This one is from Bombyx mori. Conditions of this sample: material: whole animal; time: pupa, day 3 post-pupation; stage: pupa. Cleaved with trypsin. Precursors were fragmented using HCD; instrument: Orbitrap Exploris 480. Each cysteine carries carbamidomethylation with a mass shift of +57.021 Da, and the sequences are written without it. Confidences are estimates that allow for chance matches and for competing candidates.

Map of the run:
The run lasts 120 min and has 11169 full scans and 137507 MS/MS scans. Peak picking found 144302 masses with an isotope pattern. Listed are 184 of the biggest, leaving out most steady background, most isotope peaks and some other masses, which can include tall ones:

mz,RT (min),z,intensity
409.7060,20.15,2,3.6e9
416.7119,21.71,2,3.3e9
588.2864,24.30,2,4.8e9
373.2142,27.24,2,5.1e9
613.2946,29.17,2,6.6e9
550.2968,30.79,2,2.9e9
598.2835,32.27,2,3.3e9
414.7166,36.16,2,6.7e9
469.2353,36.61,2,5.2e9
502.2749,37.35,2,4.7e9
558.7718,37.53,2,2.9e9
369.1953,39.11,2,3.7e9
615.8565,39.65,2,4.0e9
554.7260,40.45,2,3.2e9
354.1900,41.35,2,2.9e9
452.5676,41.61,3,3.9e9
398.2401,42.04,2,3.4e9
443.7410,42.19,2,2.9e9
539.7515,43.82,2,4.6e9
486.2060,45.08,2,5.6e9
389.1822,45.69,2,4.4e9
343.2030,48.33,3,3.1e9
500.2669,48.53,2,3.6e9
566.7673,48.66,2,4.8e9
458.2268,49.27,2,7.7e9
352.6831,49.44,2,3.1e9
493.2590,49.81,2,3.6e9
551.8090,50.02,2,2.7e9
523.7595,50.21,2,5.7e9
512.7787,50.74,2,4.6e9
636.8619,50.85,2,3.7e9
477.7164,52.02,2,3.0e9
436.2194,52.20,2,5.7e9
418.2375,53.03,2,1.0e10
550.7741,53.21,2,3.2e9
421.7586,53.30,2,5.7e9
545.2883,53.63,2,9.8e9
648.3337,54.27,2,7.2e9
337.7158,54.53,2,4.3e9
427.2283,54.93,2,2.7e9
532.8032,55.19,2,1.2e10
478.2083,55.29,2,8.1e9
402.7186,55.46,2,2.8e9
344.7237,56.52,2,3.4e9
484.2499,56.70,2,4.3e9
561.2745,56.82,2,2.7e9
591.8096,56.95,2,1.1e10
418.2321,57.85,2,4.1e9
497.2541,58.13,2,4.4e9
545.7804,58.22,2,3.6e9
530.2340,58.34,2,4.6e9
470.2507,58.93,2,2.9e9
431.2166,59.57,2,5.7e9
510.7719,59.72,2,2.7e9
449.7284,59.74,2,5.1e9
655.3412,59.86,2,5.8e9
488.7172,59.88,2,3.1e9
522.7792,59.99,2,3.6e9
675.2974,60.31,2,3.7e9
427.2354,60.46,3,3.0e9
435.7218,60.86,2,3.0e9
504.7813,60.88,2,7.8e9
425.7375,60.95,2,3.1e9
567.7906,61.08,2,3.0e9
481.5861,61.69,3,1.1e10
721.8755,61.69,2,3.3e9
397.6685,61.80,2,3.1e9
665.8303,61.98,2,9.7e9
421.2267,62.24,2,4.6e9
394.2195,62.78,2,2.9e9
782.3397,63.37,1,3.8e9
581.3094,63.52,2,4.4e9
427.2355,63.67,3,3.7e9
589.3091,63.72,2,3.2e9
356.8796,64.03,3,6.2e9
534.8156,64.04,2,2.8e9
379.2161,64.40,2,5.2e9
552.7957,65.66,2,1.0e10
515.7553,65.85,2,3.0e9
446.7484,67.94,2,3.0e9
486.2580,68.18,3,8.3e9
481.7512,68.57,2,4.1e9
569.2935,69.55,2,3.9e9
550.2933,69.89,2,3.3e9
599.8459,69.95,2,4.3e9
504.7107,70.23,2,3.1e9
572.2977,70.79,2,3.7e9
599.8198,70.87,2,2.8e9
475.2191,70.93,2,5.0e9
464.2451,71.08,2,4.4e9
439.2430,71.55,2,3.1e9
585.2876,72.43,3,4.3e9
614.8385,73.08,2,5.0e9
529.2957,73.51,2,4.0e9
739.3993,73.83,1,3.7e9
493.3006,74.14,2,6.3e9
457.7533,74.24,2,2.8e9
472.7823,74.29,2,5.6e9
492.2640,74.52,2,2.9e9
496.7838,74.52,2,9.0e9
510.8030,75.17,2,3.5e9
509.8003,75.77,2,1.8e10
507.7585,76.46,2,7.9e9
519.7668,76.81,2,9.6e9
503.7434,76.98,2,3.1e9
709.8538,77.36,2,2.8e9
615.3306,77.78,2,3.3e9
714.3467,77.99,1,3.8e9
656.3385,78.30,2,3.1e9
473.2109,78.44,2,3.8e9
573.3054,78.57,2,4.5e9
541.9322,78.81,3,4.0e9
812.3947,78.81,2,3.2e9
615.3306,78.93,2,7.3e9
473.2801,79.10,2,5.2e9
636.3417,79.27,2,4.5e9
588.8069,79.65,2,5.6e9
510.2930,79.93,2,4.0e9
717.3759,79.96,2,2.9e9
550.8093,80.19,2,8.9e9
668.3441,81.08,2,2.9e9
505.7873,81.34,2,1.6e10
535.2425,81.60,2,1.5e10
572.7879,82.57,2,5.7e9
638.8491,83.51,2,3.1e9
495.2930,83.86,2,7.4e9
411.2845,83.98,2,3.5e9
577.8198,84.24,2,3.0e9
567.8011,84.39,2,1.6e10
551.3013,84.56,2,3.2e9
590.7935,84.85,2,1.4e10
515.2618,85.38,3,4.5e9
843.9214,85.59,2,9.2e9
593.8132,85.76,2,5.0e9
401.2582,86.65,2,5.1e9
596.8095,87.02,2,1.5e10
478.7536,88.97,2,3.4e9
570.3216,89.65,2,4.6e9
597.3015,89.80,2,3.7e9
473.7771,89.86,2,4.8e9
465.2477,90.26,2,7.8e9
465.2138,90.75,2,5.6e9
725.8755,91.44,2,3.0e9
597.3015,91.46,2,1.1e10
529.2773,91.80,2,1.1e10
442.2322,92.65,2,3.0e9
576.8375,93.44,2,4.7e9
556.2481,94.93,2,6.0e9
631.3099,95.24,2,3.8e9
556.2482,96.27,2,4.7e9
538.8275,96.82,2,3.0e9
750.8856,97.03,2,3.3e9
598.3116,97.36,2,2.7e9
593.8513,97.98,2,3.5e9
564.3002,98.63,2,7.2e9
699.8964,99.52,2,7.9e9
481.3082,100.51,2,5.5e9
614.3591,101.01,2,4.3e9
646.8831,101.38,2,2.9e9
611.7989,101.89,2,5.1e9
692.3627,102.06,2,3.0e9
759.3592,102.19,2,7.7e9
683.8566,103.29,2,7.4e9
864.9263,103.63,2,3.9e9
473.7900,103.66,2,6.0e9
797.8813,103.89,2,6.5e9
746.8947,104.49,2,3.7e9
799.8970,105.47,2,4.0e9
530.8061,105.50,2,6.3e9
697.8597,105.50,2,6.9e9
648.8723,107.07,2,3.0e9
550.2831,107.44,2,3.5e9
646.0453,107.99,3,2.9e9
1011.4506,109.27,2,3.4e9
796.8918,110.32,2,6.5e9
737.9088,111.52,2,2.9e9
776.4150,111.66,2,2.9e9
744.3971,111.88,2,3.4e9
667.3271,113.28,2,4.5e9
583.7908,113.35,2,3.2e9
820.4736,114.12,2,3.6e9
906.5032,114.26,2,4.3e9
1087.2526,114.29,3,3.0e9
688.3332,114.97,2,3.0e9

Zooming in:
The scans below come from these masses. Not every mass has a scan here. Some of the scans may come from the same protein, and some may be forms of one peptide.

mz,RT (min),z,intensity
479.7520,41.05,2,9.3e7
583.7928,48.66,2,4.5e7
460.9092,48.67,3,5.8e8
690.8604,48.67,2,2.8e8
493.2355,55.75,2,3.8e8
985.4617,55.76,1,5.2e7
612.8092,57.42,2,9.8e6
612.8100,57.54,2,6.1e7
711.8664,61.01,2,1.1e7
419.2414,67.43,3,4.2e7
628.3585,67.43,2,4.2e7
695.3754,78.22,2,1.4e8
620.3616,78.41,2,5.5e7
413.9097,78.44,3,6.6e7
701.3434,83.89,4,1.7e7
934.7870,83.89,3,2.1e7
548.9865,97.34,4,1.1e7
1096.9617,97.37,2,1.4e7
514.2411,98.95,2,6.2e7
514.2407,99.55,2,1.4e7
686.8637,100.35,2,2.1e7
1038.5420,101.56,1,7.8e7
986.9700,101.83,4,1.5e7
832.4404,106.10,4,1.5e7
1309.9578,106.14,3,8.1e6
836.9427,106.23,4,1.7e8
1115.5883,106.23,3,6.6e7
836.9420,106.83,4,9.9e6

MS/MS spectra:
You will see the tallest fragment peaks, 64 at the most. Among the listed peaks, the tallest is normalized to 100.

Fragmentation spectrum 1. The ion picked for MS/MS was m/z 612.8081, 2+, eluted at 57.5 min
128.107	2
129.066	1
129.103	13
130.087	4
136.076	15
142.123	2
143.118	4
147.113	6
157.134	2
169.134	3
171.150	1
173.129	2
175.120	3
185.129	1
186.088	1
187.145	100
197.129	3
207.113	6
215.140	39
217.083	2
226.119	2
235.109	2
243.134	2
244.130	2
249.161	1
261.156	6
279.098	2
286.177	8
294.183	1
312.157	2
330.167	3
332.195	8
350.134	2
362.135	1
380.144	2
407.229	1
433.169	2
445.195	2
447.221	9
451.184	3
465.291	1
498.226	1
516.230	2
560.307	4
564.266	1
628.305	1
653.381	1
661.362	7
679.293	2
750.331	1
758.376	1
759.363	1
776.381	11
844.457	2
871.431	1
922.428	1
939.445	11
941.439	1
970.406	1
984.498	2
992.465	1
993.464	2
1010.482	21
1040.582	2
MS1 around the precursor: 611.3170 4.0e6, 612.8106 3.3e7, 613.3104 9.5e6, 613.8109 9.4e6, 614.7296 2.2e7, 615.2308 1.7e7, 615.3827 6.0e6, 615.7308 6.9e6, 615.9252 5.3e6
Assignment: TLAYDTLDANK
Match confidence: near certain
Source protein: Glucosamine-6-phosphate isomerase (101746460, A0A8R2AKN6)
Annotation: 147.113 y1, 261.156 y2, 332.195 y3, 447.221 y4, 560.307 y5, 776.381 y7, 939.445 y8, 1010.482 y9, 215.140 b2, 286.177 b3, 564.266 b5, 129.103 y1-H2O, 130.087 y1-NH3, 244.130 y2-NH3, 758.376 y7-H2O, 992.465 y9-H2O, 993.464 y9-NH3, 197.129 b2-H2O, 187.145 a2, 157.134 int LA-CO, 185.129 int LA, 186.088 int AN, 207.113 int AY-CO, 217.083 int DT, 235.109 int AY, 279.098 int YD, 312.157 int DTL-H2O, 330.167 int DTL, 350.134 int AYD, 362.135 int YDT-H2O, 380.144 int YDT, 445.195 int DTLD, 451.184 int AYDT, 136.076 imm(Y)

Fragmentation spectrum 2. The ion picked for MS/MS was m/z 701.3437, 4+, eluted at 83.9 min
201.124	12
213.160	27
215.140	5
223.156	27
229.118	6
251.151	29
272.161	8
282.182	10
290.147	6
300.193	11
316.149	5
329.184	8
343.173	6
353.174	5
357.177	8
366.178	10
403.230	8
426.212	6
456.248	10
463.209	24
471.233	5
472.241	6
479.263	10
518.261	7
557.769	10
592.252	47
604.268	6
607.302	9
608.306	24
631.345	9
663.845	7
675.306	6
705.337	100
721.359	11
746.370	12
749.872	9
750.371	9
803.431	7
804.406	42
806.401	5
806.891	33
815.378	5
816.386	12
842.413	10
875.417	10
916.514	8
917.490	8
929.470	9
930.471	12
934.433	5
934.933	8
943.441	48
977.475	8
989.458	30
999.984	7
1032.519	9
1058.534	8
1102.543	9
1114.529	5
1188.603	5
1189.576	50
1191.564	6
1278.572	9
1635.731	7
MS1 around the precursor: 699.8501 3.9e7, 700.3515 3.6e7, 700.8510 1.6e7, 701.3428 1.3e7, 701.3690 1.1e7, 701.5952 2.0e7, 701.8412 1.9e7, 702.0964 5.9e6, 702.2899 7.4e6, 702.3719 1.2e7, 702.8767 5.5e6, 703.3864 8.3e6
Assignment: HIDIEPSNAHVLDGNASDLVLECQR
Match confidence: near certain
Source protein: Glucosamine-6-phosphate isomerase (101746460, A0A8R2AKN6)
Annotation: 463.209 y3, 592.252 y4, 705.337 y5, 353.174 y5++, 804.406 y6, 917.490 y7, 1032.519 y8, 251.151 b2, 366.178 b3, 479.263 b4, 608.306 b5, 977.475 b9, 1114.529 b10, 557.769 b10++, 607.302 b11++, 663.845 b12++, 721.359 b13++, 749.872 b14++, 806.891 b15++, 842.413 b16++, 943.441 b18++, 999.984 b19++, 934.433 b18-H2O++, 934.933 b18-NH3++, 223.156 a2, 201.124 int ID-CO, 213.160 int VL, 229.118 int ID, 316.149 int SDL, 750.371 b14++ 13C

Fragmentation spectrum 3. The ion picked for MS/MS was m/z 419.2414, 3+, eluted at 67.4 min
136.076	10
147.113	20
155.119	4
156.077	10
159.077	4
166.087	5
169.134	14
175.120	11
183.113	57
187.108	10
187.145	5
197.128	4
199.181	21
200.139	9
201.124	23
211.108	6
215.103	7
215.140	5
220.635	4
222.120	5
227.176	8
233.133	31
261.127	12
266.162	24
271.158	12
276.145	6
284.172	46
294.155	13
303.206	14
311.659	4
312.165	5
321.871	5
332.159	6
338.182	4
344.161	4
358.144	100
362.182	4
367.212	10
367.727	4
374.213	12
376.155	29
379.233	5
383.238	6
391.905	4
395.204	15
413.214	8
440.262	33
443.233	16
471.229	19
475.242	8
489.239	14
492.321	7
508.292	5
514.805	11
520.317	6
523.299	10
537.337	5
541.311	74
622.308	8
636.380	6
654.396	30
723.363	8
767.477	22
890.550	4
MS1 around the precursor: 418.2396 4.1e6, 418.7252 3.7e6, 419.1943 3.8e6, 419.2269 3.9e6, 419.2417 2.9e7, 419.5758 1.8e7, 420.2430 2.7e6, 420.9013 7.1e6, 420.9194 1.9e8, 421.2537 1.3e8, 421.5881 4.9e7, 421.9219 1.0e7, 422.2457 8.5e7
Assignment: EVM(ox)ILITGVHK
Match confidence: near certain
Source protein: Glucosamine-6-phosphate isomerase (101746460, A0A8R2AKN6)
Annotation: 147.113 y1, 284.172 y2, 383.238 y3, 440.262 y4, 220.635 y4++, 541.311 y5, 271.158 y5++, 654.396 y6, 767.477 y7, 376.155 b3, 489.239 b4, 266.162 y2-H2O, 523.299 y5-H2O, 636.380 y6-H2O, 211.108 b2-H2O, 358.144 b3-H2O, 471.229 b4-H2O, 201.124 a2, 159.077 int TG, 187.145 int IT-CO, 197.128 int IT-H2O, 199.181 int IL-CO, 215.140 int IT, 227.176 int IL, 233.133 int M(ox)I-CO, 261.127 int M(ox)I, 294.155 int GVH, 374.213 int M(ox)IL, 395.204 int TGVH

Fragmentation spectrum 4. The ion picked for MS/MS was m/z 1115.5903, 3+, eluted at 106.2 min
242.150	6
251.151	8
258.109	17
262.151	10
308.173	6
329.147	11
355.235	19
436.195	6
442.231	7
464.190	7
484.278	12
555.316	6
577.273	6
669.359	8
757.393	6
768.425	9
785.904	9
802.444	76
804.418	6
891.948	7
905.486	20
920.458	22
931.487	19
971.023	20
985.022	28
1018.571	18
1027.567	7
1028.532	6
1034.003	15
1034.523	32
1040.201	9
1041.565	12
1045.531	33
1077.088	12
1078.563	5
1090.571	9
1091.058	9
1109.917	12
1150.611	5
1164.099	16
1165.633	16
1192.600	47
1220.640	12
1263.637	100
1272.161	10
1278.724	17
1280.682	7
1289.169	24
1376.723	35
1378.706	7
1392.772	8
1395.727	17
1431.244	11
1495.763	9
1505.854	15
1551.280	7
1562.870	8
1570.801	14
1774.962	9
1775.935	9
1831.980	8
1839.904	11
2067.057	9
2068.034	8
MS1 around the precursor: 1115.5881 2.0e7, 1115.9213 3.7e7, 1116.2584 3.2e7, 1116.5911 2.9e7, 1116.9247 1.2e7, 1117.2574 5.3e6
Assignment: LIQEAGGVHLFIGGIGPDGHIAFNEPGSSLVSR
Match confidence: near certain
Source protein: Glucosamine-6-phosphate isomerase (101746460, A0A8R2AKN6)
Annotation: 262.151 y2, 802.444 y8, 931.487 y9, 1045.531 y10, 1192.600 y11, 1263.637 y12, 1376.723 y13, 757.393 y14++, 1570.801 y15, 785.904 y15++, 891.948 y17++, 1839.904 y18, 920.458 y18++, 1090.571 y22++, 1164.099 y23++, 1220.640 y24++, 1289.169 y25++, 1395.727 y28++, 1431.244 y29++, 1495.763 y30++, 1040.201 y31+++, 355.235 b3, 484.278 b4, 555.316 b5, 669.359 b7, 768.425 b8, 905.486 b9, 1018.571 b10, 1165.633 b11, 1278.724 b12, 1392.772 b14, 1505.854 b15, 1562.870 b16, 1774.962 b18, 1831.980 b19, 985.022 b20++, 1041.565 b21++, 1077.088 b22++, 1150.611 b23++, 1272.161 b25++, 1551.280 y31-NH3++, 1109.917 p-NH3+++, 242.150 int IQ, 251.151 int HL, 258.109 int QE, 308.173 int GHI, 329.147 int QEA, 442.231 int IQEA

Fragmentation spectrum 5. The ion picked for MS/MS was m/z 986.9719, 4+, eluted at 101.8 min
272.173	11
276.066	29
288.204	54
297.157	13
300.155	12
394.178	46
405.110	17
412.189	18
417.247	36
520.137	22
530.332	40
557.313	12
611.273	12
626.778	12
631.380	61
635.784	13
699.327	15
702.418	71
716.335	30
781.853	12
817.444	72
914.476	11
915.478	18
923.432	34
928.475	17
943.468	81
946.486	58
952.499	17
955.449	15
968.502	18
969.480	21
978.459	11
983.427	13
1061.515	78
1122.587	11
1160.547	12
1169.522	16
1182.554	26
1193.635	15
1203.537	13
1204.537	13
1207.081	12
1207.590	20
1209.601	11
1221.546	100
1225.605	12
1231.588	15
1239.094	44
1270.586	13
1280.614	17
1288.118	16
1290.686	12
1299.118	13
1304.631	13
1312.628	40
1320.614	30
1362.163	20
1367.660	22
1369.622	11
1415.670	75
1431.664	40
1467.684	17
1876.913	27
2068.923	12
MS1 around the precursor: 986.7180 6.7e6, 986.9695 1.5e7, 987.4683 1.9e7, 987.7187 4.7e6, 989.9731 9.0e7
Assignment: AVEEGVNHM(ox)WTVSAFQQHPQALFVCDEDATLELR isolated at M+1
Match confidence: very likely
Competing matches: AVEEGVNH(ox)MWTVSAFQQHPQALFVCDEDATLELR isolated at M+1 [long shot]
Source protein: Glucosamine-6-phosphate isomerase (101746460, A0A8R2AKN6)
Annotation (first sequence): 288.204 y2, 417.247 y3, 530.332 y4, 631.380 y5, 702.418 y6, 817.444 y7, 946.486 y8, 1061.515 y9, 1221.546 y10, 611.273 y10++, 1320.614 y11, 1467.684 y12, 1876.913 y16, 1288.118 y22++, 300.155 b3, 699.327 b7, 983.427 b9, 1169.522 b10, 635.784 b11++, 1369.622 b12, 1182.554 b21++, 1239.094 b22++, 1312.628 b23++, 1362.163 b24++, 928.475 y8-H2O, 1203.537 y10-H2O, 626.778 b11-H2O++, 276.066 int CD, 297.157 int PQA, 405.110 int CDE, 520.137 int CDED, 557.313 int PQALF, 1204.537 y10-H2O 13C

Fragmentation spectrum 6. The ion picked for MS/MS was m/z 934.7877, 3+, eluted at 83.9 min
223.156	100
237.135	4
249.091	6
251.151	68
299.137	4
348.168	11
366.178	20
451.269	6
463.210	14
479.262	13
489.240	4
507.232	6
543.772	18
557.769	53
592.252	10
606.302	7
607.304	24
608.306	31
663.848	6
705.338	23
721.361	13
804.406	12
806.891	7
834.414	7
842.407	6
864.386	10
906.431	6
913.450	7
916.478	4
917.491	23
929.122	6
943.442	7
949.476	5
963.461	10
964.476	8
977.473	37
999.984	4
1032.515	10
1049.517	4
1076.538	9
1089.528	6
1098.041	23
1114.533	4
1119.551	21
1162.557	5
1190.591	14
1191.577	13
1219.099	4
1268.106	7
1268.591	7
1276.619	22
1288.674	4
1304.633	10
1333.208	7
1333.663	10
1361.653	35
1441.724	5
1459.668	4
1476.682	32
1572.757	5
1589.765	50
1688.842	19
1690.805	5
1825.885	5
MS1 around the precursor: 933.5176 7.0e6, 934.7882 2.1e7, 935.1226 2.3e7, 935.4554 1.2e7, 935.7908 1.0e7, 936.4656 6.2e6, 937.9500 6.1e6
Same neutral mass as scan 2, in a different charge state and at about the same time. Shared peaks include scan 2's b18++, b19++, y3, y4, y5, y6, y7 and y8.
Assignment: HIDIEPSNAHVLDGNASDLVLECQR
Match confidence: near certain
Source protein: Glucosamine-6-phosphate isomerase (101746460, A0A8R2AKN6)
Annotation: 463.210 y3, 592.252 y4, 705.338 y5, 804.406 y6, 917.491 y7, 1032.515 y8, 1119.551 y9, 1190.591 y10, 1304.633 y11, 1361.653 y12, 1476.682 y13, 1589.765 y14, 1688.842 y15, 1825.885 y16, 913.450 y16++, 1098.041 y20++, 1162.557 y21++, 1219.099 y22++, 1276.619 y23++, 251.151 b2, 366.178 b3, 479.262 b4, 608.306 b5, 906.431 b8, 977.473 b9, 489.240 b9++, 1114.533 b10, 557.769 b10++, 607.304 b11++, 663.848 b12++, 1441.724 b13, 721.361 b13++, 806.891 b15++, 842.407 b16++, 943.442 b18++, 999.984 b19++, 1049.517 b20++, 1089.528 y20-NH3++, 1268.106 y23-NH3++, 348.168 b3-H2O, 223.156 a2, 451.269 a4, 949.476 a9, 929.122 p-NH3+++, 237.135 int HV, 299.137 int PSN, 507.232 int PSNAH, 606.302 int PSNAHV

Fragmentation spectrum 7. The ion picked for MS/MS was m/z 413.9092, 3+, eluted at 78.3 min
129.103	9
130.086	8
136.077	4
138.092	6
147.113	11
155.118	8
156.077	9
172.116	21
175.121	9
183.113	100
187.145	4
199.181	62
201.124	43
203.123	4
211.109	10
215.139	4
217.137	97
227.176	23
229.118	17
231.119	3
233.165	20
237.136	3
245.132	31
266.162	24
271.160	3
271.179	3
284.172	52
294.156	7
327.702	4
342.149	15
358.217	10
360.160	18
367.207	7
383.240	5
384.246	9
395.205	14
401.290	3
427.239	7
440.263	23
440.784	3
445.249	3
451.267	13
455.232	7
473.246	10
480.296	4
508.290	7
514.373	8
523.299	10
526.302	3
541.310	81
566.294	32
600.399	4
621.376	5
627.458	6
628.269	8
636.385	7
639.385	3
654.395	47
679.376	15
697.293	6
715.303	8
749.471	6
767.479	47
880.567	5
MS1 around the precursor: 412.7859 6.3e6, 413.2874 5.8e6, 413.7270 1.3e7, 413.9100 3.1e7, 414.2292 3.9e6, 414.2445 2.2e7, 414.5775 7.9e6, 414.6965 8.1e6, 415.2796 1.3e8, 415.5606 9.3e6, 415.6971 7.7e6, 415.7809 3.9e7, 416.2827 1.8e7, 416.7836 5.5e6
Relative to scan 3, the neutral mass is about 16.00 Da lighter. Shared peaks include scan 3's y1, y2, y3, y4, y5, y5++, y6 and y7. Moved by the same mass: that scan's b3 to 360.160, b4 to 473.246.
Assignment: EVMILITGVHK
Match confidence: near certain
Source protein: Glucosamine-6-phosphate isomerase (101746460, A0A8R2AKN6)
Annotation: 147.113 y1, 284.172 y2, 383.240 y3, 440.263 y4, 541.310 y5, 271.160 y5++, 654.395 y6, 327.702 y6++, 767.479 y7, 384.246 y7++, 880.567 y8, 440.784 y8++, 229.118 b2, 360.160 b3, 473.246 b4, 129.103 y1-H2O, 130.086 y1-NH3, 266.162 y2-H2O, 523.299 y5-H2O, 636.385 y6-H2O, 749.471 y7-H2O, 211.109 b2-H2O, 342.149 b3-H2O, 455.232 b4-H2O, 201.124 a2, 445.249 a4, 187.145 int IT-CO, 199.181 int IL-CO, 215.139 int IT, 217.137 int MI-CO, 227.176 int IL, 237.136 int VH, 245.132 int MI, 294.156 int GVH, 358.217 int MIL, 395.205 int TGVH

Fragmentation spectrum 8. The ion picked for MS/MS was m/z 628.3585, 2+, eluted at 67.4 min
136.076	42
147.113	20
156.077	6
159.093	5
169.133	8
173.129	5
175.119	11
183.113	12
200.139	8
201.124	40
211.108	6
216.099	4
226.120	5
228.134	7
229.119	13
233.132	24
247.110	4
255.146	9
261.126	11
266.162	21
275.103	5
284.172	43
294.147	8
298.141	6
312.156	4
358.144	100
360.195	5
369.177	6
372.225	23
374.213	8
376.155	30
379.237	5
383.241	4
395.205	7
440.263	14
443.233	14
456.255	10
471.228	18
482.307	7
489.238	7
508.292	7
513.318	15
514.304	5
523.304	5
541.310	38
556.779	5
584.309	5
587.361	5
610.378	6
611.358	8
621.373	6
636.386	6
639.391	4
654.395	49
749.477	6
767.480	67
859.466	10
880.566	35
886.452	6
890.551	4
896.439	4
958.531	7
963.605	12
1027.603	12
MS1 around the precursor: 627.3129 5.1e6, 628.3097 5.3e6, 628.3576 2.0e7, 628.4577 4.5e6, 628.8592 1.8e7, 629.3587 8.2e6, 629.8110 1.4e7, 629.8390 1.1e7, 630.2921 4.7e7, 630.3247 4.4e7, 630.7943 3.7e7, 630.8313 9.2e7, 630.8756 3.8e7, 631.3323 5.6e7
Same neutral mass as scan 3, in a different charge state and at about the same time. The peaks in common include that scan's b4, y1, y2, y3, y4, y5, y6 and y7.
Assignment: EVM(ox)ILITGVHK
Match confidence: near certain
Source protein: Glucosamine-6-phosphate isomerase (101746460, A0A8R2AKN6)
Annotation: 147.113 y1, 284.172 y2, 383.241 y3, 440.263 y4, 541.310 y5, 654.395 y6, 767.480 y7, 880.566 y8, 1027.603 y9, 514.304 y9++, 229.119 b2, 376.155 b3, 489.238 b4, 266.162 y2-H2O, 523.304 y5-H2O, 636.386 y6-H2O, 963.605 y9-CH4SO, 482.307 y9-CH4SO++, 211.108 b2-H2O, 312.156 b3-CH4SO, 358.144 b3-H2O, 471.228 b4-H2O, 584.309 b5-H2O, 201.124 a2, 233.132 int M(ox)I-CO, 247.110 int VM(ox), 261.126 int M(ox)I, 360.195 int VM(ox)I, 374.213 int M(ox)IL, 395.205 int TGVH

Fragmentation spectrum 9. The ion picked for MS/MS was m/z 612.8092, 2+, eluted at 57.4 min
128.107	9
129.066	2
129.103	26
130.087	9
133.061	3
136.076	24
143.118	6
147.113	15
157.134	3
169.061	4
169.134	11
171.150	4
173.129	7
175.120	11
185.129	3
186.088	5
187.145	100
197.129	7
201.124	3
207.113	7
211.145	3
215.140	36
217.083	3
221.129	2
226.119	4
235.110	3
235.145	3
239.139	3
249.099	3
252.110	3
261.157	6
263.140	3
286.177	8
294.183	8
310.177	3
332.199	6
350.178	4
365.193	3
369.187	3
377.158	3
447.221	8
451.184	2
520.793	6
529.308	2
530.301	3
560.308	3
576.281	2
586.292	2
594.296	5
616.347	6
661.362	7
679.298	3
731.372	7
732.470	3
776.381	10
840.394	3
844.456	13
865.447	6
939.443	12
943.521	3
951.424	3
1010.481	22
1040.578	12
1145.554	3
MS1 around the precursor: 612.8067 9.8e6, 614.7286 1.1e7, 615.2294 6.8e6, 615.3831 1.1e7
Same precursor as scan 1 and at about the same time. The peaks in common include scan 1's b3, y1, y2, y4, y5, y7, y8 and y9.
Assignment: TLAYDTLDANK
Match confidence: near certain
Source protein: Glucosamine-6-phosphate isomerase (101746460, A0A8R2AKN6)
Annotation: 147.113 y1, 261.157 y2, 447.221 y4, 560.308 y5, 776.381 y7, 939.443 y8, 1010.481 y9, 215.140 b2, 286.177 b3, 129.103 y1-H2O, 130.087 y1-NH3, 197.129 b2-H2O, 187.145 a2, 157.134 int LA-CO, 185.129 int LA, 207.113 int AY-CO, 217.083 int DT, 235.110 int AY, 451.184 int AYDT, 136.076 imm(Y)
Probable co-eluting peptide: GQPVLDSGSPIR [z=2] - 175.120 y1, 186.088 b2, 529.308 y5, 616.347 y6, 731.372 y7, 844.456 y8, 943.521 y9, 1040.578 y10

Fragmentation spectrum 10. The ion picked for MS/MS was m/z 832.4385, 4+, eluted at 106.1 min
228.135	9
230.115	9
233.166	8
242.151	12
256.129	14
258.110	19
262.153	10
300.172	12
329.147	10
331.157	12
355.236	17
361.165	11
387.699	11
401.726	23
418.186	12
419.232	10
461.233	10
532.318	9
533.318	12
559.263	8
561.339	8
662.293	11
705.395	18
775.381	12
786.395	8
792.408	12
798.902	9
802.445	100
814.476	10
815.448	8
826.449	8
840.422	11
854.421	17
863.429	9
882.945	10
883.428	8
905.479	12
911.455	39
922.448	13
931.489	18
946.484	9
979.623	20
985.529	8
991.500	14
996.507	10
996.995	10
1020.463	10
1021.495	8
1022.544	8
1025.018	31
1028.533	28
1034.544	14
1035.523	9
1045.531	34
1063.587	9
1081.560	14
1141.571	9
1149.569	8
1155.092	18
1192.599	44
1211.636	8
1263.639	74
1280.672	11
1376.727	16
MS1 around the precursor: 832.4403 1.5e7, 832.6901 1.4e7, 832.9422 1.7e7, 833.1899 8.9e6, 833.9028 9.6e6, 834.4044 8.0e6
Relative to scan 4, the neutral mass is about 18.02 Da lighter. The peaks in common include scan 4's b3, y2, y8, y9, y10, y11, y12 and y13. Shifted by that mass, divided by the ion's charge: scan 4's y17++ to 882.945, y18++ to 911.455, y22++ to 1081.560, y23++ to 1155.092, y24++ to 1211.636.
Assignment: LIQEAGGVHLFIGGIGPD(-h2o)GHIAFNEPGSSLVSR
Match confidence: very likely
Source protein: Glucosamine-6-phosphate isomerase (101746460, A0A8R2AKN6)
Annotation: 262.153 y2, 561.339 y5, 705.395 y7, 802.445 y8, 401.726 y8++, 931.489 y9, 1045.531 y10, 1192.599 y11, 1263.639 y12, 1376.727 y13, 882.945 y17++, 911.455 y18++, 996.507 y20++, 1025.018 y21++, 1081.560 y22++, 1155.092 y23++, 1211.636 y24++, 355.236 b3, 1022.544 b31+++, 228.135 int IGG, 230.115 int QE-CO, 242.151 int IQ, 258.110 int QE, 329.147 int QEA

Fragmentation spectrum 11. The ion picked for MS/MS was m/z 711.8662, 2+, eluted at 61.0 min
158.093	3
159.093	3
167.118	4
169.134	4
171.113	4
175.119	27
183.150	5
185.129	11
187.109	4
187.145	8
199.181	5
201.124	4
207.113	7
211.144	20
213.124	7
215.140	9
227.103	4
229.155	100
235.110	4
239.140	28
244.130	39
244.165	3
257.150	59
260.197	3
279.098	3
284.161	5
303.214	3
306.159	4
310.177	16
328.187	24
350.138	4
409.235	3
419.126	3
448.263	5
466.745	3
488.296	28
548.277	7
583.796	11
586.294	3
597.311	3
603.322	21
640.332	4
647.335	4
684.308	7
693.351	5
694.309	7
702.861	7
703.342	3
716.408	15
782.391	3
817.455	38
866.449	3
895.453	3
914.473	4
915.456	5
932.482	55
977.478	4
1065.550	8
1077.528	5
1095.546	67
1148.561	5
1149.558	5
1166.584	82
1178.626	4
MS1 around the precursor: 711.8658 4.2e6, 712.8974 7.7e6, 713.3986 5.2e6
Assignment: (ac)-TLAYDTLDANKR
Match confidence: likely
Source protein: Glucosamine-6-phosphate isomerase (101746460, A0A8R2AKN6), if the peptide is right
Annotation: 175.119 y1, 303.214 y2, 488.296 y4, 603.322 y5, 716.408 y6, 817.455 y7, 409.235 y7++, 932.482 y8, 466.745 y8++, 1095.546 y9, 548.277 y9++, 1166.584 y10, 583.796 y10++, 640.332 y11++, 257.150 b2, 328.187 b3, 158.093 y1-NH3, 586.294 y5-NH3, 914.473 y8-H2O, 915.456 y8-NH3, 1077.528 y9-H2O, 1149.558 y10-NH3, 239.140 b2-H2O, 310.177 b3-H2O, 229.155 a2, 702.861 p-H2O++, 185.129 int LA, 187.145 int TL-CO, 207.113 int AY-CO, 215.140 int TL, 235.110 int AY, 279.098 int YD, 350.138 int AYD

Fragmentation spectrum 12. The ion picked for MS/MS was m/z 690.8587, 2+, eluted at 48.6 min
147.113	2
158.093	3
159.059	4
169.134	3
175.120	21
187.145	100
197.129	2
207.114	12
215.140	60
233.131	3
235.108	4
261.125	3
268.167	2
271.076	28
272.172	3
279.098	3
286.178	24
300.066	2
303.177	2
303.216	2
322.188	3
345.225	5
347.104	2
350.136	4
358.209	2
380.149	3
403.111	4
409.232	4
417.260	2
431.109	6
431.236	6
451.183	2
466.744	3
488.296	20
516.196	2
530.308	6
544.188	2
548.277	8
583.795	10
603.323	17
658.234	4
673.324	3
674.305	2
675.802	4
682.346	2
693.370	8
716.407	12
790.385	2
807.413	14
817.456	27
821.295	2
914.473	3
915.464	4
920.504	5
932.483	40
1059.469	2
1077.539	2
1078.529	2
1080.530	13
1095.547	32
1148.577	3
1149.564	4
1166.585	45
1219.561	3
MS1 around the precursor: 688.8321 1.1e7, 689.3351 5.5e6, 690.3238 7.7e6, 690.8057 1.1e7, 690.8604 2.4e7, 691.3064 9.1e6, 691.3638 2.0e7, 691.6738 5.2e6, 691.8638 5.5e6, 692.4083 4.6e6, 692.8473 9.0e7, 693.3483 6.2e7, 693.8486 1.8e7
Against scan 9, the neutral mass is about 156.10 Da heavier. The peaks in common include that scan's b2 and b3. Moved by the same mass: that scan's y1 to 303.216 (y2 here), y2 to 417.260 (y3 here), y4 to 603.323 (y5 here), y5 to 716.407 (y6 here), y7 to 932.483 (y8 here).
Assignment: TLAYDTLDANKR
Match confidence: near certain
Source protein: Glucosamine-6-phosphate isomerase (101746460, A0A8R2AKN6)
Annotation: 175.120 y1, 303.216 y2, 417.260 y3, 488.296 y4, 603.323 y5, 716.407 y6, 817.456 y7, 409.232 y7++, 932.483 y8, 466.744 y8++, 1095.547 y9, 548.277 y9++, 1166.585 y10, 583.795 y10++, 215.140 b2, 286.178 b3, 158.093 y1-NH3, 914.473 y8-H2O, 915.464 y8-NH3, 1077.539 y9-H2O, 1078.529 y9-NH3, 1148.577 y10-H2O, 1149.564 y10-NH3, 197.129 b2-H2O, 268.167 b3-H2O, 187.145 a2, 682.346 p-NH3++, 207.114 int AY-CO, 235.108 int AY, 279.098 int YD, 350.136 int AYD, 380.149 int YDT, 451.183 int AYDT

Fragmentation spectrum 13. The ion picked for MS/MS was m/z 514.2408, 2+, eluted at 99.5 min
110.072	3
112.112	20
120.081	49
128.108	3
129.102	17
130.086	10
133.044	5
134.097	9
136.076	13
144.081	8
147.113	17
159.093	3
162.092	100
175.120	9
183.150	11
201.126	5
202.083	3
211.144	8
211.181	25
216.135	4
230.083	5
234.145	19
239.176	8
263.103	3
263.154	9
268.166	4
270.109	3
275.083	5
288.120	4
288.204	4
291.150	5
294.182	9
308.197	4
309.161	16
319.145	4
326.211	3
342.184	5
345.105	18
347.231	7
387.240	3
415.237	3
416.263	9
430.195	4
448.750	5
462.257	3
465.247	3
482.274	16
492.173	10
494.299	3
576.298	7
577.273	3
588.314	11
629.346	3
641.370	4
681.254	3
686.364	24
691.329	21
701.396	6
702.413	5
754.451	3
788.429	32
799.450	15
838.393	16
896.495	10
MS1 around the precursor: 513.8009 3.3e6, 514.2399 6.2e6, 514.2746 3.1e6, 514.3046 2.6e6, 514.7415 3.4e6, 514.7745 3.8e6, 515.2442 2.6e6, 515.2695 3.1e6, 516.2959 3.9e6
Assignment: (ac)-FFDNDISK
Match confidence: very likely
Source protein: Glucosamine-6-phosphate isomerase (101746460, A0A8R2AKN6)
Annotation: 147.113 y1, 234.145 y2, 347.231 y3, 462.257 y4, 576.298 y5, 691.329 y6, 838.393 y7, 681.254 b5, 129.102 y1-H2O, 130.086 y1-NH3, 216.135 y2-H2O, 319.145 b2-H2O, 162.092 a1, 309.161 a2, 263.103 int FD, 345.105 int DND, 430.195 int NDIS, 492.173 int FDND, 120.081 imm(F)

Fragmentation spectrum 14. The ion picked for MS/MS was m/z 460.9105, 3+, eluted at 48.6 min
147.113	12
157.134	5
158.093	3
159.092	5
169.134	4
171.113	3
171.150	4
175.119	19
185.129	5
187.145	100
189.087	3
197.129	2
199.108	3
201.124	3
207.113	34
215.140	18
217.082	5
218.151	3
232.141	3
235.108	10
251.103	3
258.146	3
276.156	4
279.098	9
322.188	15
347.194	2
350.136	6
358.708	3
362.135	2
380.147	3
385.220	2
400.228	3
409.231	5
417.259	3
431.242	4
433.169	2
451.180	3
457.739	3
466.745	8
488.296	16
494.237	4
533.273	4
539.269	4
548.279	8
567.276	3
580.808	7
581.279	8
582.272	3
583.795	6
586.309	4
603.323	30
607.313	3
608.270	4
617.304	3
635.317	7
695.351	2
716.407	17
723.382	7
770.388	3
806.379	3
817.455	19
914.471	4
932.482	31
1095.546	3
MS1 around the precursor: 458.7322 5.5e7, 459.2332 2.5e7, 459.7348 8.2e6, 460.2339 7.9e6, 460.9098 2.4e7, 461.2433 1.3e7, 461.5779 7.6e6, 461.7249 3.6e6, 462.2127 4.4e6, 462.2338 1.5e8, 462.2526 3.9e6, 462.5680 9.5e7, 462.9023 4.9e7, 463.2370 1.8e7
Same neutral mass as scan 12, in a different charge state and at about the same time. Recurring here: scan 12's y6, y7, y7++, y8, y8++, y9, y9++ and y10++.
Assignment: TLAYDTLDANKR
Match confidence: near certain
Source protein: Glucosamine-6-phosphate isomerase (101746460, A0A8R2AKN6)
Annotation: 175.119 y1, 417.259 y3, 488.296 y4, 603.323 y5, 716.407 y6, 358.708 y6++, 817.455 y7, 409.231 y7++, 932.482 y8, 466.745 y8++, 1095.546 y9, 548.279 y9++, 583.795 y10++, 215.140 b2, 158.093 y1-NH3, 400.228 y3-NH3, 914.471 y8-H2O, 457.739 y8-H2O++, 539.269 y9-H2O++, 197.129 b2-H2O, 187.145 a2, 157.134 int LA-CO, 185.129 int LA, 189.087 int DT-CO, 207.113 int AY-CO, 217.082 int DT, 235.108 int AY, 251.103 int YD-CO, 279.098 int YD, 350.136 int AYD, 362.135 int YDT-H2O, 380.147 int YDT, 451.180 int AYDT

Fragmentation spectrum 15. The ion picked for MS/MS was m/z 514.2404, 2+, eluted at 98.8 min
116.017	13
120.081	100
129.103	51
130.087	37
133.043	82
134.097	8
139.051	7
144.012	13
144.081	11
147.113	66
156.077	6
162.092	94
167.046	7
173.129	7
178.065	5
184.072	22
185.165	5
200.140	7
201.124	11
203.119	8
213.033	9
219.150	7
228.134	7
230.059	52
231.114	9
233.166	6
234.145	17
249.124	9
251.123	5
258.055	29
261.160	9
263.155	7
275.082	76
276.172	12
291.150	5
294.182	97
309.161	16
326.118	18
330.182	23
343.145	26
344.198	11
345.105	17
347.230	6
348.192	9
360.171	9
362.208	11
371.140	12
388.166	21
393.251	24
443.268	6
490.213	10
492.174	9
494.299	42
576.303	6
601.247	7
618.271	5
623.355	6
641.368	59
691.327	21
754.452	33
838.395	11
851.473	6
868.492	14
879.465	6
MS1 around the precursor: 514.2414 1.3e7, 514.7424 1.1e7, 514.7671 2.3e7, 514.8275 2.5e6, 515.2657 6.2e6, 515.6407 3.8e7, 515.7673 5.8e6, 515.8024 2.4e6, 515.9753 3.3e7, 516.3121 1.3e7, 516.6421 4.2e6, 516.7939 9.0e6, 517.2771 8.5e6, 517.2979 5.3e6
Same precursor as scan 13. Shared peaks include scan 13's y1, y2, y3, y5, y6 and y7.
Assignment: (ac)-FFDNDISK
Match confidence: very likely
Source protein: Glucosamine-6-phosphate isomerase (101746460, A0A8R2AKN6)
Annotation: 147.113 y1, 234.145 y2, 347.230 y3, 576.303 y5, 691.327 y6, 838.395 y7, 129.103 y1-H2O, 130.087 y1-NH3, 162.092 a1, 309.161 a2, 345.105 int DND, 492.174 int FDND, 120.081 imm(F)

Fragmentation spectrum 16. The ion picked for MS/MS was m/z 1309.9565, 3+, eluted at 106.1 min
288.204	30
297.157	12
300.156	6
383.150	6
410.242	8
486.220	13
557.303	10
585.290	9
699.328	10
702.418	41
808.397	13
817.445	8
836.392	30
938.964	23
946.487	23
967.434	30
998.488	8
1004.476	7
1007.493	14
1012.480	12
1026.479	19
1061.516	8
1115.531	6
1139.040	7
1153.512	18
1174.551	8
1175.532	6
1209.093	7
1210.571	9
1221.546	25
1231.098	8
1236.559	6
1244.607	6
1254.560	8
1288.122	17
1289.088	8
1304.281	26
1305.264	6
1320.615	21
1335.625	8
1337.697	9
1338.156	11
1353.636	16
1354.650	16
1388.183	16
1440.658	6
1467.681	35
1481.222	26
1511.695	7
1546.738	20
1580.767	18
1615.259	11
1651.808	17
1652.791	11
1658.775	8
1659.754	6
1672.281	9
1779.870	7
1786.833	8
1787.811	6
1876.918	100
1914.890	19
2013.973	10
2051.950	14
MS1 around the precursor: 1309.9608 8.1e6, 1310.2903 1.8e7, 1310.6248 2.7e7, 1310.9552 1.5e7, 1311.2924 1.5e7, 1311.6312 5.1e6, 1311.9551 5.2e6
Assignment: AVEEGVNHMWTVSAFQQHPQALFVCDEDATLELR
Match confidence: near certain
Source protein: Glucosamine-6-phosphate isomerase (101746460, A0A8R2AKN6)
Annotation: 288.204 y2, 702.418 y6, 817.445 y7, 946.487 y8, 1061.516 y9, 1221.546 y10, 1320.615 y11, 1467.681 y12, 1580.767 y13, 1651.808 y14, 1779.870 y15, 1876.918 y16, 938.964 y16++, 2013.973 y17, 1007.493 y17++, 1209.093 y20++, 1244.607 y21++, 1288.122 y22++, 1388.183 y24++, 1481.222 y25++, 1546.738 y26++, 1615.259 y27++, 1672.281 y28++, 300.156 b3, 486.220 b5, 585.290 b6, 699.328 b7, 836.392 b8, 967.434 b9, 1153.512 b10, 1254.560 b11, 1353.636 b12, 1440.658 b13, 1511.695 b14, 1658.775 b15, 1786.833 b16, 1914.890 b17, 2051.950 b18, 1026.479 b18++, 1139.040 b20++, 1174.551 b21++, 1231.098 b22++, 998.488 y17-H2O++, 1236.559 b11-H2O, 1335.625 b12-H2O, 808.397 a8, 1304.281 p-NH3+++, 297.157 int PQA, 383.150 int NHM, 410.242 int PQAL, 1354.650 b12 13C

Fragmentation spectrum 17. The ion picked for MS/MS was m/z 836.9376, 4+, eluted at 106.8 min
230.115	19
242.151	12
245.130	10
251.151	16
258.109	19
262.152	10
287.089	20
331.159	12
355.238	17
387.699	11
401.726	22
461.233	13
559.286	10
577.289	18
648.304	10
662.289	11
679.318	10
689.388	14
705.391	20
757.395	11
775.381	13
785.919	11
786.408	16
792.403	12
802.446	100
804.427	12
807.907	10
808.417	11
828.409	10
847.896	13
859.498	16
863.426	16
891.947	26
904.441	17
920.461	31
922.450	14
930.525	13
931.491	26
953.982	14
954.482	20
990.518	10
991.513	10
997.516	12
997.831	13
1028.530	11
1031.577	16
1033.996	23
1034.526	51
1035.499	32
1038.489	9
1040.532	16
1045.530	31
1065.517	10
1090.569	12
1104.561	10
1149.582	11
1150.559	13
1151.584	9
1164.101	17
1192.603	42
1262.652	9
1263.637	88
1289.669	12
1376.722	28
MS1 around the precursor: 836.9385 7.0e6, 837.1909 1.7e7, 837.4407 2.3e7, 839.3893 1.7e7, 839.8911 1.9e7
Same neutral mass as scan 4, at another charge. The peaks in common include scan 4's y11, y12, y13, y14++, y17++, y18++, y22++ and y23++.
Assignment: LIQEAGGVHLFIGGIGPDGHIAFNEPGSSLVSR
Match confidence: near certain
Source protein: Glucosamine-6-phosphate isomerase (101746460, A0A8R2AKN6)
Annotation: 262.152 y2, 705.391 y7, 802.446 y8, 401.726 y8++, 931.491 y9, 1045.530 y10, 1192.603 y11, 1263.637 y12, 1376.722 y13, 757.395 y14++, 891.947 y17++, 920.461 y18++, 1090.569 y22++, 1164.101 y23++, 997.516 y30+++, 355.238 b3, 1028.530 b31+++, 230.115 int QE-CO, 242.151 int IQ, 251.151 int HL, 258.109 int QE

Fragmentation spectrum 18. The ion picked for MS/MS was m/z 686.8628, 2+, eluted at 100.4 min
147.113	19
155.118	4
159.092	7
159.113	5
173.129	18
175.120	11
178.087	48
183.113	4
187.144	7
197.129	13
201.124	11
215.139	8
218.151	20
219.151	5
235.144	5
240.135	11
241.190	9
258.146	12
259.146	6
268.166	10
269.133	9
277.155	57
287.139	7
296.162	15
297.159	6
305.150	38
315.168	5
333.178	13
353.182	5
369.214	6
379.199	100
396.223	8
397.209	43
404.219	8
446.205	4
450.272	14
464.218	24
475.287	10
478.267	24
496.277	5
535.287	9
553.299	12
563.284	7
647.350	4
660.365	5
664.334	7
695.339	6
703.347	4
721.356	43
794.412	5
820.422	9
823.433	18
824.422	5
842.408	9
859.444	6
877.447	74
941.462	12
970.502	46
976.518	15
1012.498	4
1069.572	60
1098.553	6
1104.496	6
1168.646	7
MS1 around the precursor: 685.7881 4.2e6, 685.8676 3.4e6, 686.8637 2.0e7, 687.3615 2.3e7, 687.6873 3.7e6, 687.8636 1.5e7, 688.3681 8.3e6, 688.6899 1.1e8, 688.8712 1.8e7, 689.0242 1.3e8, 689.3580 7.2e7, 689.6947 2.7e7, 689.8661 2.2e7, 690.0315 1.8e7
Assignment: (pyro)-QALTVGVGTVMDAK
Match confidence: near certain
Source protein: Glucosamine-6-phosphate isomerase (101746460, A0A8R2AKN6)
Annotation: 147.113 y1, 218.151 y2, 333.178 y3, 464.218 y4, 563.284 y5, 664.334 y6, 721.356 y7, 820.422 y8, 877.447 y9, 976.518 y10, 296.162 b3, 397.209 b4, 496.277 b5, 553.299 b6, 201.124 y2-NH3, 315.168 y3-H2O, 446.205 y4-H2O, 703.347 y7-H2O, 859.444 y9-H2O, 379.199 b4-H2O, 478.267 b5-H2O, 535.287 b6-H2O, 268.166 a3, 369.214 a4, 187.144 int LT-CO, 197.129 int LT-H2O, 215.139 int LT, 240.135 int TVG-H2O, 258.146 int TVG

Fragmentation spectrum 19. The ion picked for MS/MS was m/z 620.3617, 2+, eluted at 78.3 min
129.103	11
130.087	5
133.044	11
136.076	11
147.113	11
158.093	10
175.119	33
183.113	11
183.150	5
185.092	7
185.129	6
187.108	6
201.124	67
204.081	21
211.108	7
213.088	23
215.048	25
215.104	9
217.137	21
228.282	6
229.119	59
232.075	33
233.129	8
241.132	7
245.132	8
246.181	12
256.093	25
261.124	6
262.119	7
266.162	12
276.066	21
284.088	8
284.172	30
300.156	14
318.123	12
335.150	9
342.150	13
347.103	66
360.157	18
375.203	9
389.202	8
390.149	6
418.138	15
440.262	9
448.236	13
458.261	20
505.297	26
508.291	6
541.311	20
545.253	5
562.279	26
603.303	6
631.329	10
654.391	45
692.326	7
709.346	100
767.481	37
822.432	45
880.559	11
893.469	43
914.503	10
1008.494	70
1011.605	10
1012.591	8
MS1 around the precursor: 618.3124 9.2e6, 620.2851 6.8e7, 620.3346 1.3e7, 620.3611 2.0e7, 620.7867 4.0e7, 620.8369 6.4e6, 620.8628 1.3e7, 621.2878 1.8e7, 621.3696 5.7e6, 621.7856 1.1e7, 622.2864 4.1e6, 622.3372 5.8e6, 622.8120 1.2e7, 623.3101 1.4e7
The same neutral mass as scan 7, in a different charge state and at about the same time. Recurring here: that scan's b3, y1, y2, y4, y5, y6, y7 and y8.
Assignment: EVMILITGVHK
Match confidence: near certain
Source protein: Glucosamine-6-phosphate isomerase (101746460, A0A8R2AKN6)
Annotation: 147.113 y1, 284.172 y2, 440.262 y4, 541.311 y5, 654.391 y6, 767.481 y7, 880.559 y8, 1011.605 y9, 229.119 b2, 360.157 b3, 129.103 y1-H2O, 130.087 y1-NH3, 266.162 y2-H2O, 211.108 b2-H2O, 342.150 b3-H2O, 201.124 a2
Probable co-eluting peptide: ACDAIFNLCR [z=2] - 175.119 y1, 232.075 b2, 335.150 y2, 347.103 b3, 418.138 b4, 448.236 y3, 562.279 y4, 709.346 y5, 822.432 y6, 893.469 y7, 1008.494 y8

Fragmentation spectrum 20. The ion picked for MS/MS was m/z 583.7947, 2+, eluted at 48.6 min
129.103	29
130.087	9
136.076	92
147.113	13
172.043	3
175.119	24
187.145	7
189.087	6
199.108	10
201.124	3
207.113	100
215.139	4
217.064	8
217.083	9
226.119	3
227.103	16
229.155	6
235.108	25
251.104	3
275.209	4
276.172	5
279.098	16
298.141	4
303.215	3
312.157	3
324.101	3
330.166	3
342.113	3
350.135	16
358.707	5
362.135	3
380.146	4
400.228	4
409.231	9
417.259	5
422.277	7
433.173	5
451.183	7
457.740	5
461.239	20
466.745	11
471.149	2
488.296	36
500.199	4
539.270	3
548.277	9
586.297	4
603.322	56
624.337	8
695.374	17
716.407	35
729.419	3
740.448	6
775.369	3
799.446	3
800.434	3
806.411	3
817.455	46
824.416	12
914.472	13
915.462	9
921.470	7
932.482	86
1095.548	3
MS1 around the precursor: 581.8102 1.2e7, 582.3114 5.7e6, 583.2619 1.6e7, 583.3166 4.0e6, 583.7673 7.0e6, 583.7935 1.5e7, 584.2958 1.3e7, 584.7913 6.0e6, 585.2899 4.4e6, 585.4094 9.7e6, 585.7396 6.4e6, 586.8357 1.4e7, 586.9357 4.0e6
Relative to scan 12, the neutral mass is about 214.13 Da lighter. The two peak together, so the shorter may have broken off the longer in the ion source. Recurring here: that scan's y5, y6, y7, y7++, y8, y8++, y9 and y9++.
Assignment: AYDTLDANKR
Match confidence: near certain
Source protein: Glucosamine-6-phosphate isomerase (101746460, A0A8R2AKN6)
Annotation: 175.119 y1, 303.215 y2, 417.259 y3, 488.296 y4, 603.322 y5, 716.407 y6, 358.707 y6++, 817.455 y7, 409.231 y7++, 932.482 y8, 466.745 y8++, 1095.548 y9, 548.277 y9++, 235.108 b2, 350.135 b3, 451.183 b4, 400.228 y3-NH3, 586.297 y5-NH3, 799.446 y7-H2O, 800.434 y7-NH3, 914.472 y8-H2O, 915.462 y8-NH3, 457.740 y8-H2O++, 539.270 y9-H2O++, 433.173 b4-H2O, 207.113 a2, 187.145 int TL-CO, 189.087 int DT-CO, 215.139 int TL, 217.083 int DT, 251.104 int YD-CO, 279.098 int YD, 312.157 int DTL-H2O, 330.166 int DTL, 362.135 int YDT-H2O, 380.146 int YDT, 136.076 imm(Y)

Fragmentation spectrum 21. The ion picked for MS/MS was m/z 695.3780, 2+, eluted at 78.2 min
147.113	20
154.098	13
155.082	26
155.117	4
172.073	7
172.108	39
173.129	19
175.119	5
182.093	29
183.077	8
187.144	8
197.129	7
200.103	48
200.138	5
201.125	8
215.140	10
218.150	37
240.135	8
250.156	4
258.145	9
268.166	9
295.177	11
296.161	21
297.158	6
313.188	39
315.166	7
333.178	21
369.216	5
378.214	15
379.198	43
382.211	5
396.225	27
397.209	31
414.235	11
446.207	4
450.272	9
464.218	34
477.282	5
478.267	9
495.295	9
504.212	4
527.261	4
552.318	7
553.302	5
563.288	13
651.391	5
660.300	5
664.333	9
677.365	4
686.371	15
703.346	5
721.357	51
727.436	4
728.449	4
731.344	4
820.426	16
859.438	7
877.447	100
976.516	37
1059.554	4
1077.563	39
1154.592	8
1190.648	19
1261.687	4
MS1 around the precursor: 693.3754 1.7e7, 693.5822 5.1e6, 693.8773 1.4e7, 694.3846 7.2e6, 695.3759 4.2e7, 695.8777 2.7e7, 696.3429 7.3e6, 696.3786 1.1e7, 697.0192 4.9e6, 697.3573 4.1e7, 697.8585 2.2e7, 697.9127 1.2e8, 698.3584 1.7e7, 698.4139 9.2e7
Relative to scan 18, this peptide measures about 17.03 Da heavier. Recurring here: that scan's y3, y4, y5, y6, y7, y8, y9 and y10. Moved by the same mass: scan 18's b3 to 313.188, b4 to 414.235.
Assignment: QALTVGVGTVMDAK
Match confidence: near certain
Source protein: Glucosamine-6-phosphate isomerase (101746460, A0A8R2AKN6)
Annotation: 147.113 y1, 218.150 y2, 333.178 y3, 464.218 y4, 563.288 y5, 664.333 y6, 721.357 y7, 820.426 y8, 877.447 y9, 976.516 y10, 1077.563 y11, 1190.648 y12, 1261.687 y13, 200.103 b2, 313.188 b3, 414.235 b4, 200.138 y2-H2O, 201.125 y2-NH3, 315.166 y3-H2O, 446.207 y4-H2O, 703.346 y7-H2O, 859.438 y9-H2O, 1059.554 y11-H2O, 182.093 b2-H2O, 183.077 b2-NH3, 295.177 b3-H2O, 296.161 b3-NH3, 396.225 b4-H2O, 397.209 b4-NH3, 495.295 b5-H2O, 552.318 b6-H2O, 553.302 b6-NH3, 1154.592 b12-H2O, 172.108 a2, 686.371 p-H2O++, 187.144 int LT-CO, 197.129 int LT-H2O, 215.140 int LT, 240.135 int TVG-H2O, 258.145 int TVG

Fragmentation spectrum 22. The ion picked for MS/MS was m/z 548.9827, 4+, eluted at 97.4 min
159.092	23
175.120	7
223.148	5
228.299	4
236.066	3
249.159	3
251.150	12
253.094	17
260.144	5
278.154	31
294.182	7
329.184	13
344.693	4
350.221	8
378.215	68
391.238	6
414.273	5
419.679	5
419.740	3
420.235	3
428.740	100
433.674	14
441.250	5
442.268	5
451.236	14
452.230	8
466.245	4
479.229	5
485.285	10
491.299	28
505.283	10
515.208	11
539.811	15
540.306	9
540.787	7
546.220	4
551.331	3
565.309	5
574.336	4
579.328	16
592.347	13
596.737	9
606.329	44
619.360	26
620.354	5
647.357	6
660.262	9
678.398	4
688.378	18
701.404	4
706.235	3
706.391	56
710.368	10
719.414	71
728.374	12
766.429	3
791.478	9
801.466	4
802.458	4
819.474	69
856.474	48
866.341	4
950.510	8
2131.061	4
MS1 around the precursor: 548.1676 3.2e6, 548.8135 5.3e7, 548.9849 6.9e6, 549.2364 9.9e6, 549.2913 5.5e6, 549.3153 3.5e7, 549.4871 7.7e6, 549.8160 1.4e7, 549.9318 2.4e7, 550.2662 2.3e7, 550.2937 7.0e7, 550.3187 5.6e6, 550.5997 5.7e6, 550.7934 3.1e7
Assignment: DHPESYHYYMWNEFFK
Match confidence: very likely
Source protein: Glucosamine-6-phosphate isomerase (101746460, A0A8R2AKN6)
Annotation: 294.182 y2, 441.250 y3, 253.094 b2, 866.341 b7, 433.674 b7++, 515.208 b8++, 596.737 b9++, 159.092 imm(W)

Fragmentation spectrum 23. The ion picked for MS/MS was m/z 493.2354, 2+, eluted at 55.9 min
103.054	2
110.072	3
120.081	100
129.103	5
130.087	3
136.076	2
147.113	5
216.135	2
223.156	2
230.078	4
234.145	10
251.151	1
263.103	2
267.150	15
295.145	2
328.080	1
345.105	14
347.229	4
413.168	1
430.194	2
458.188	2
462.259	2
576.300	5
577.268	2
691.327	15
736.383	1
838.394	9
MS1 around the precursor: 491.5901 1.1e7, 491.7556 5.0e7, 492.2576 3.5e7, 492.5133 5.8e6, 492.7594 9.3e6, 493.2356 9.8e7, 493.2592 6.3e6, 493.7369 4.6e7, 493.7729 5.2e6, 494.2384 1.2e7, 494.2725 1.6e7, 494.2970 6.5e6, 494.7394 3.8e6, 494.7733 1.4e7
Relative to scan 15, the neutral mass is about 42.01 Da lighter. The peaks in common include scan 15's y1, y2, y3, y5, y6 and y7.
Assignment: FFDNDISK
Match confidence: near certain
Source protein: Glucosamine-6-phosphate isomerase (101746460, A0A8R2AKN6)
Annotation: 147.113 y1, 234.145 y2, 347.229 y3, 462.259 y4, 576.300 y5, 691.327 y6, 838.394 y7, 295.145 b2, 129.103 y1-H2O, 130.087 y1-NH3, 216.135 y2-H2O, 267.150 a2, 230.078 int DN, 263.103 int FD, 345.105 int DND, 430.194 int NDIS, 458.188 int DNDI, 120.081 imm(F)

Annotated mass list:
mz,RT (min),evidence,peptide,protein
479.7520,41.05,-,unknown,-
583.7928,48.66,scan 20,AYDTLDANKR,Glucosamine-6-phosphate isomerase (A0A8R2AKN6)
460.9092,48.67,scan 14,TLAYDTLDANKR,Glucosamine-6-phosphate isomerase (A0A8R2AKN6)
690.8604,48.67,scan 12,TLAYDTLDANKR,Glucosamine-6-phosphate isomerase (A0A8R2AKN6)
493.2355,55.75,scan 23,FFDNDISK,Glucosamine-6-phosphate isomerase (A0A8R2AKN6)
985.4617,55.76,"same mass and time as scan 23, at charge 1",FFDNDISK,Glucosamine-6-phosphate isomerase (A0A8R2AKN6)
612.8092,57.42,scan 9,TLAYDTLDANK,Glucosamine-6-phosphate isomerase (A0A8R2AKN6)
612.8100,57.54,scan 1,TLAYDTLDANK,Glucosamine-6-phosphate isomerase (A0A8R2AKN6)
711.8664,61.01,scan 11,(ac)-TLAYDTLDANKR (uncertain),"Glucosamine-6-phosphate isomerase (A0A8R2AKN6), if the peptide is right"
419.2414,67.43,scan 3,EVM(ox)ILITGVHK,Glucosamine-6-phosphate isomerase (A0A8R2AKN6)
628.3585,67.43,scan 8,EVM(ox)ILITGVHK,Glucosamine-6-phosphate isomerase (A0A8R2AKN6)
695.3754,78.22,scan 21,QALTVGVGTVMDAK,Glucosamine-6-phosphate isomerase (A0A8R2AKN6)
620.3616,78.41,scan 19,EVMILITGVHK,Glucosamine-6-phosphate isomerase (A0A8R2AKN6)
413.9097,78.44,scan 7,EVMILITGVHK,Glucosamine-6-phosphate isomerase (A0A8R2AKN6)
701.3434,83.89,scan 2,HIDIEPSNAHVLDGNASDLVLECQR,Glucosamine-6-phosphate isomerase (A0A8R2AKN6)
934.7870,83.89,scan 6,HIDIEPSNAHVLDGNASDLVLECQR,Glucosamine-6-phosphate isomerase (A0A8R2AKN6)
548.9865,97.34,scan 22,DHPESYHYYMWNEFFK,Glucosamine-6-phosphate isomerase (A0A8R2AKN6)
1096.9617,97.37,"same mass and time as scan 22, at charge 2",DHPESYHYYMWNEFFK,Glucosamine-6-phosphate isomerase (A0A8R2AKN6)
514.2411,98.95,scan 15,(ac)-FFDNDISK,Glucosamine-6-phosphate isomerase (A0A8R2AKN6)
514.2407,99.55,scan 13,(ac)-FFDNDISK,Glucosamine-6-phosphate isomerase (A0A8R2AKN6)
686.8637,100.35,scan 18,(pyro)-QALTVGVGTVMDAK,Glucosamine-6-phosphate isomerase (A0A8R2AKN6)
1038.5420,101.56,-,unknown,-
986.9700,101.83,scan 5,AVEEGVNHM(ox)WTVSAFQQHPQALFVCDEDATLELR isolated at M+1 (site uncertain),Glucosamine-6-phosphate isomerase (A0A8R2AKN6)
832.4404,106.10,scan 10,LIQEAGGVHLFIGGIGPD(-h2o)GHIAFNEPGSSLVSR,Glucosamine-6-phosphate isomerase (A0A8R2AKN6)
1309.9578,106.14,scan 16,AVEEGVNHMWTVSAFQQHPQALFVCDEDATLELR,Glucosamine-6-phosphate isomerase (A0A8R2AKN6)
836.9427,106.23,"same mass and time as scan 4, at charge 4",LIQEAGGVHLFIGGIGPDGHIAFNEPGSSLVSR,Glucosamine-6-phosphate isomerase (A0A8R2AKN6)
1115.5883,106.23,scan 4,LIQEAGGVHLFIGGIGPDGHIAFNEPGSSLVSR,Glucosamine-6-phosphate isomerase (A0A8R2AKN6)
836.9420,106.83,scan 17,LIQEAGGVHLFIGGIGPDGHIAFNEPGSSLVSR,Glucosamine-6-phosphate isomerase (A0A8R2AKN6)

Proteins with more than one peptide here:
- Scans 1, 2, 3, 4, 5, 6, 7, 8, 9, 10, 12, 13, 14, 15, 16, 17, 18, 19, 20, 21, 22 and 23: 10 peptides of Glucosamine-6-phosphate isomerase (101746460, A0A8R2AKN6). These scans cover residues 80-120, 124-156, 161-180, 184-208 and 215-248 of its 278 residues. Scan 11 may belong here too.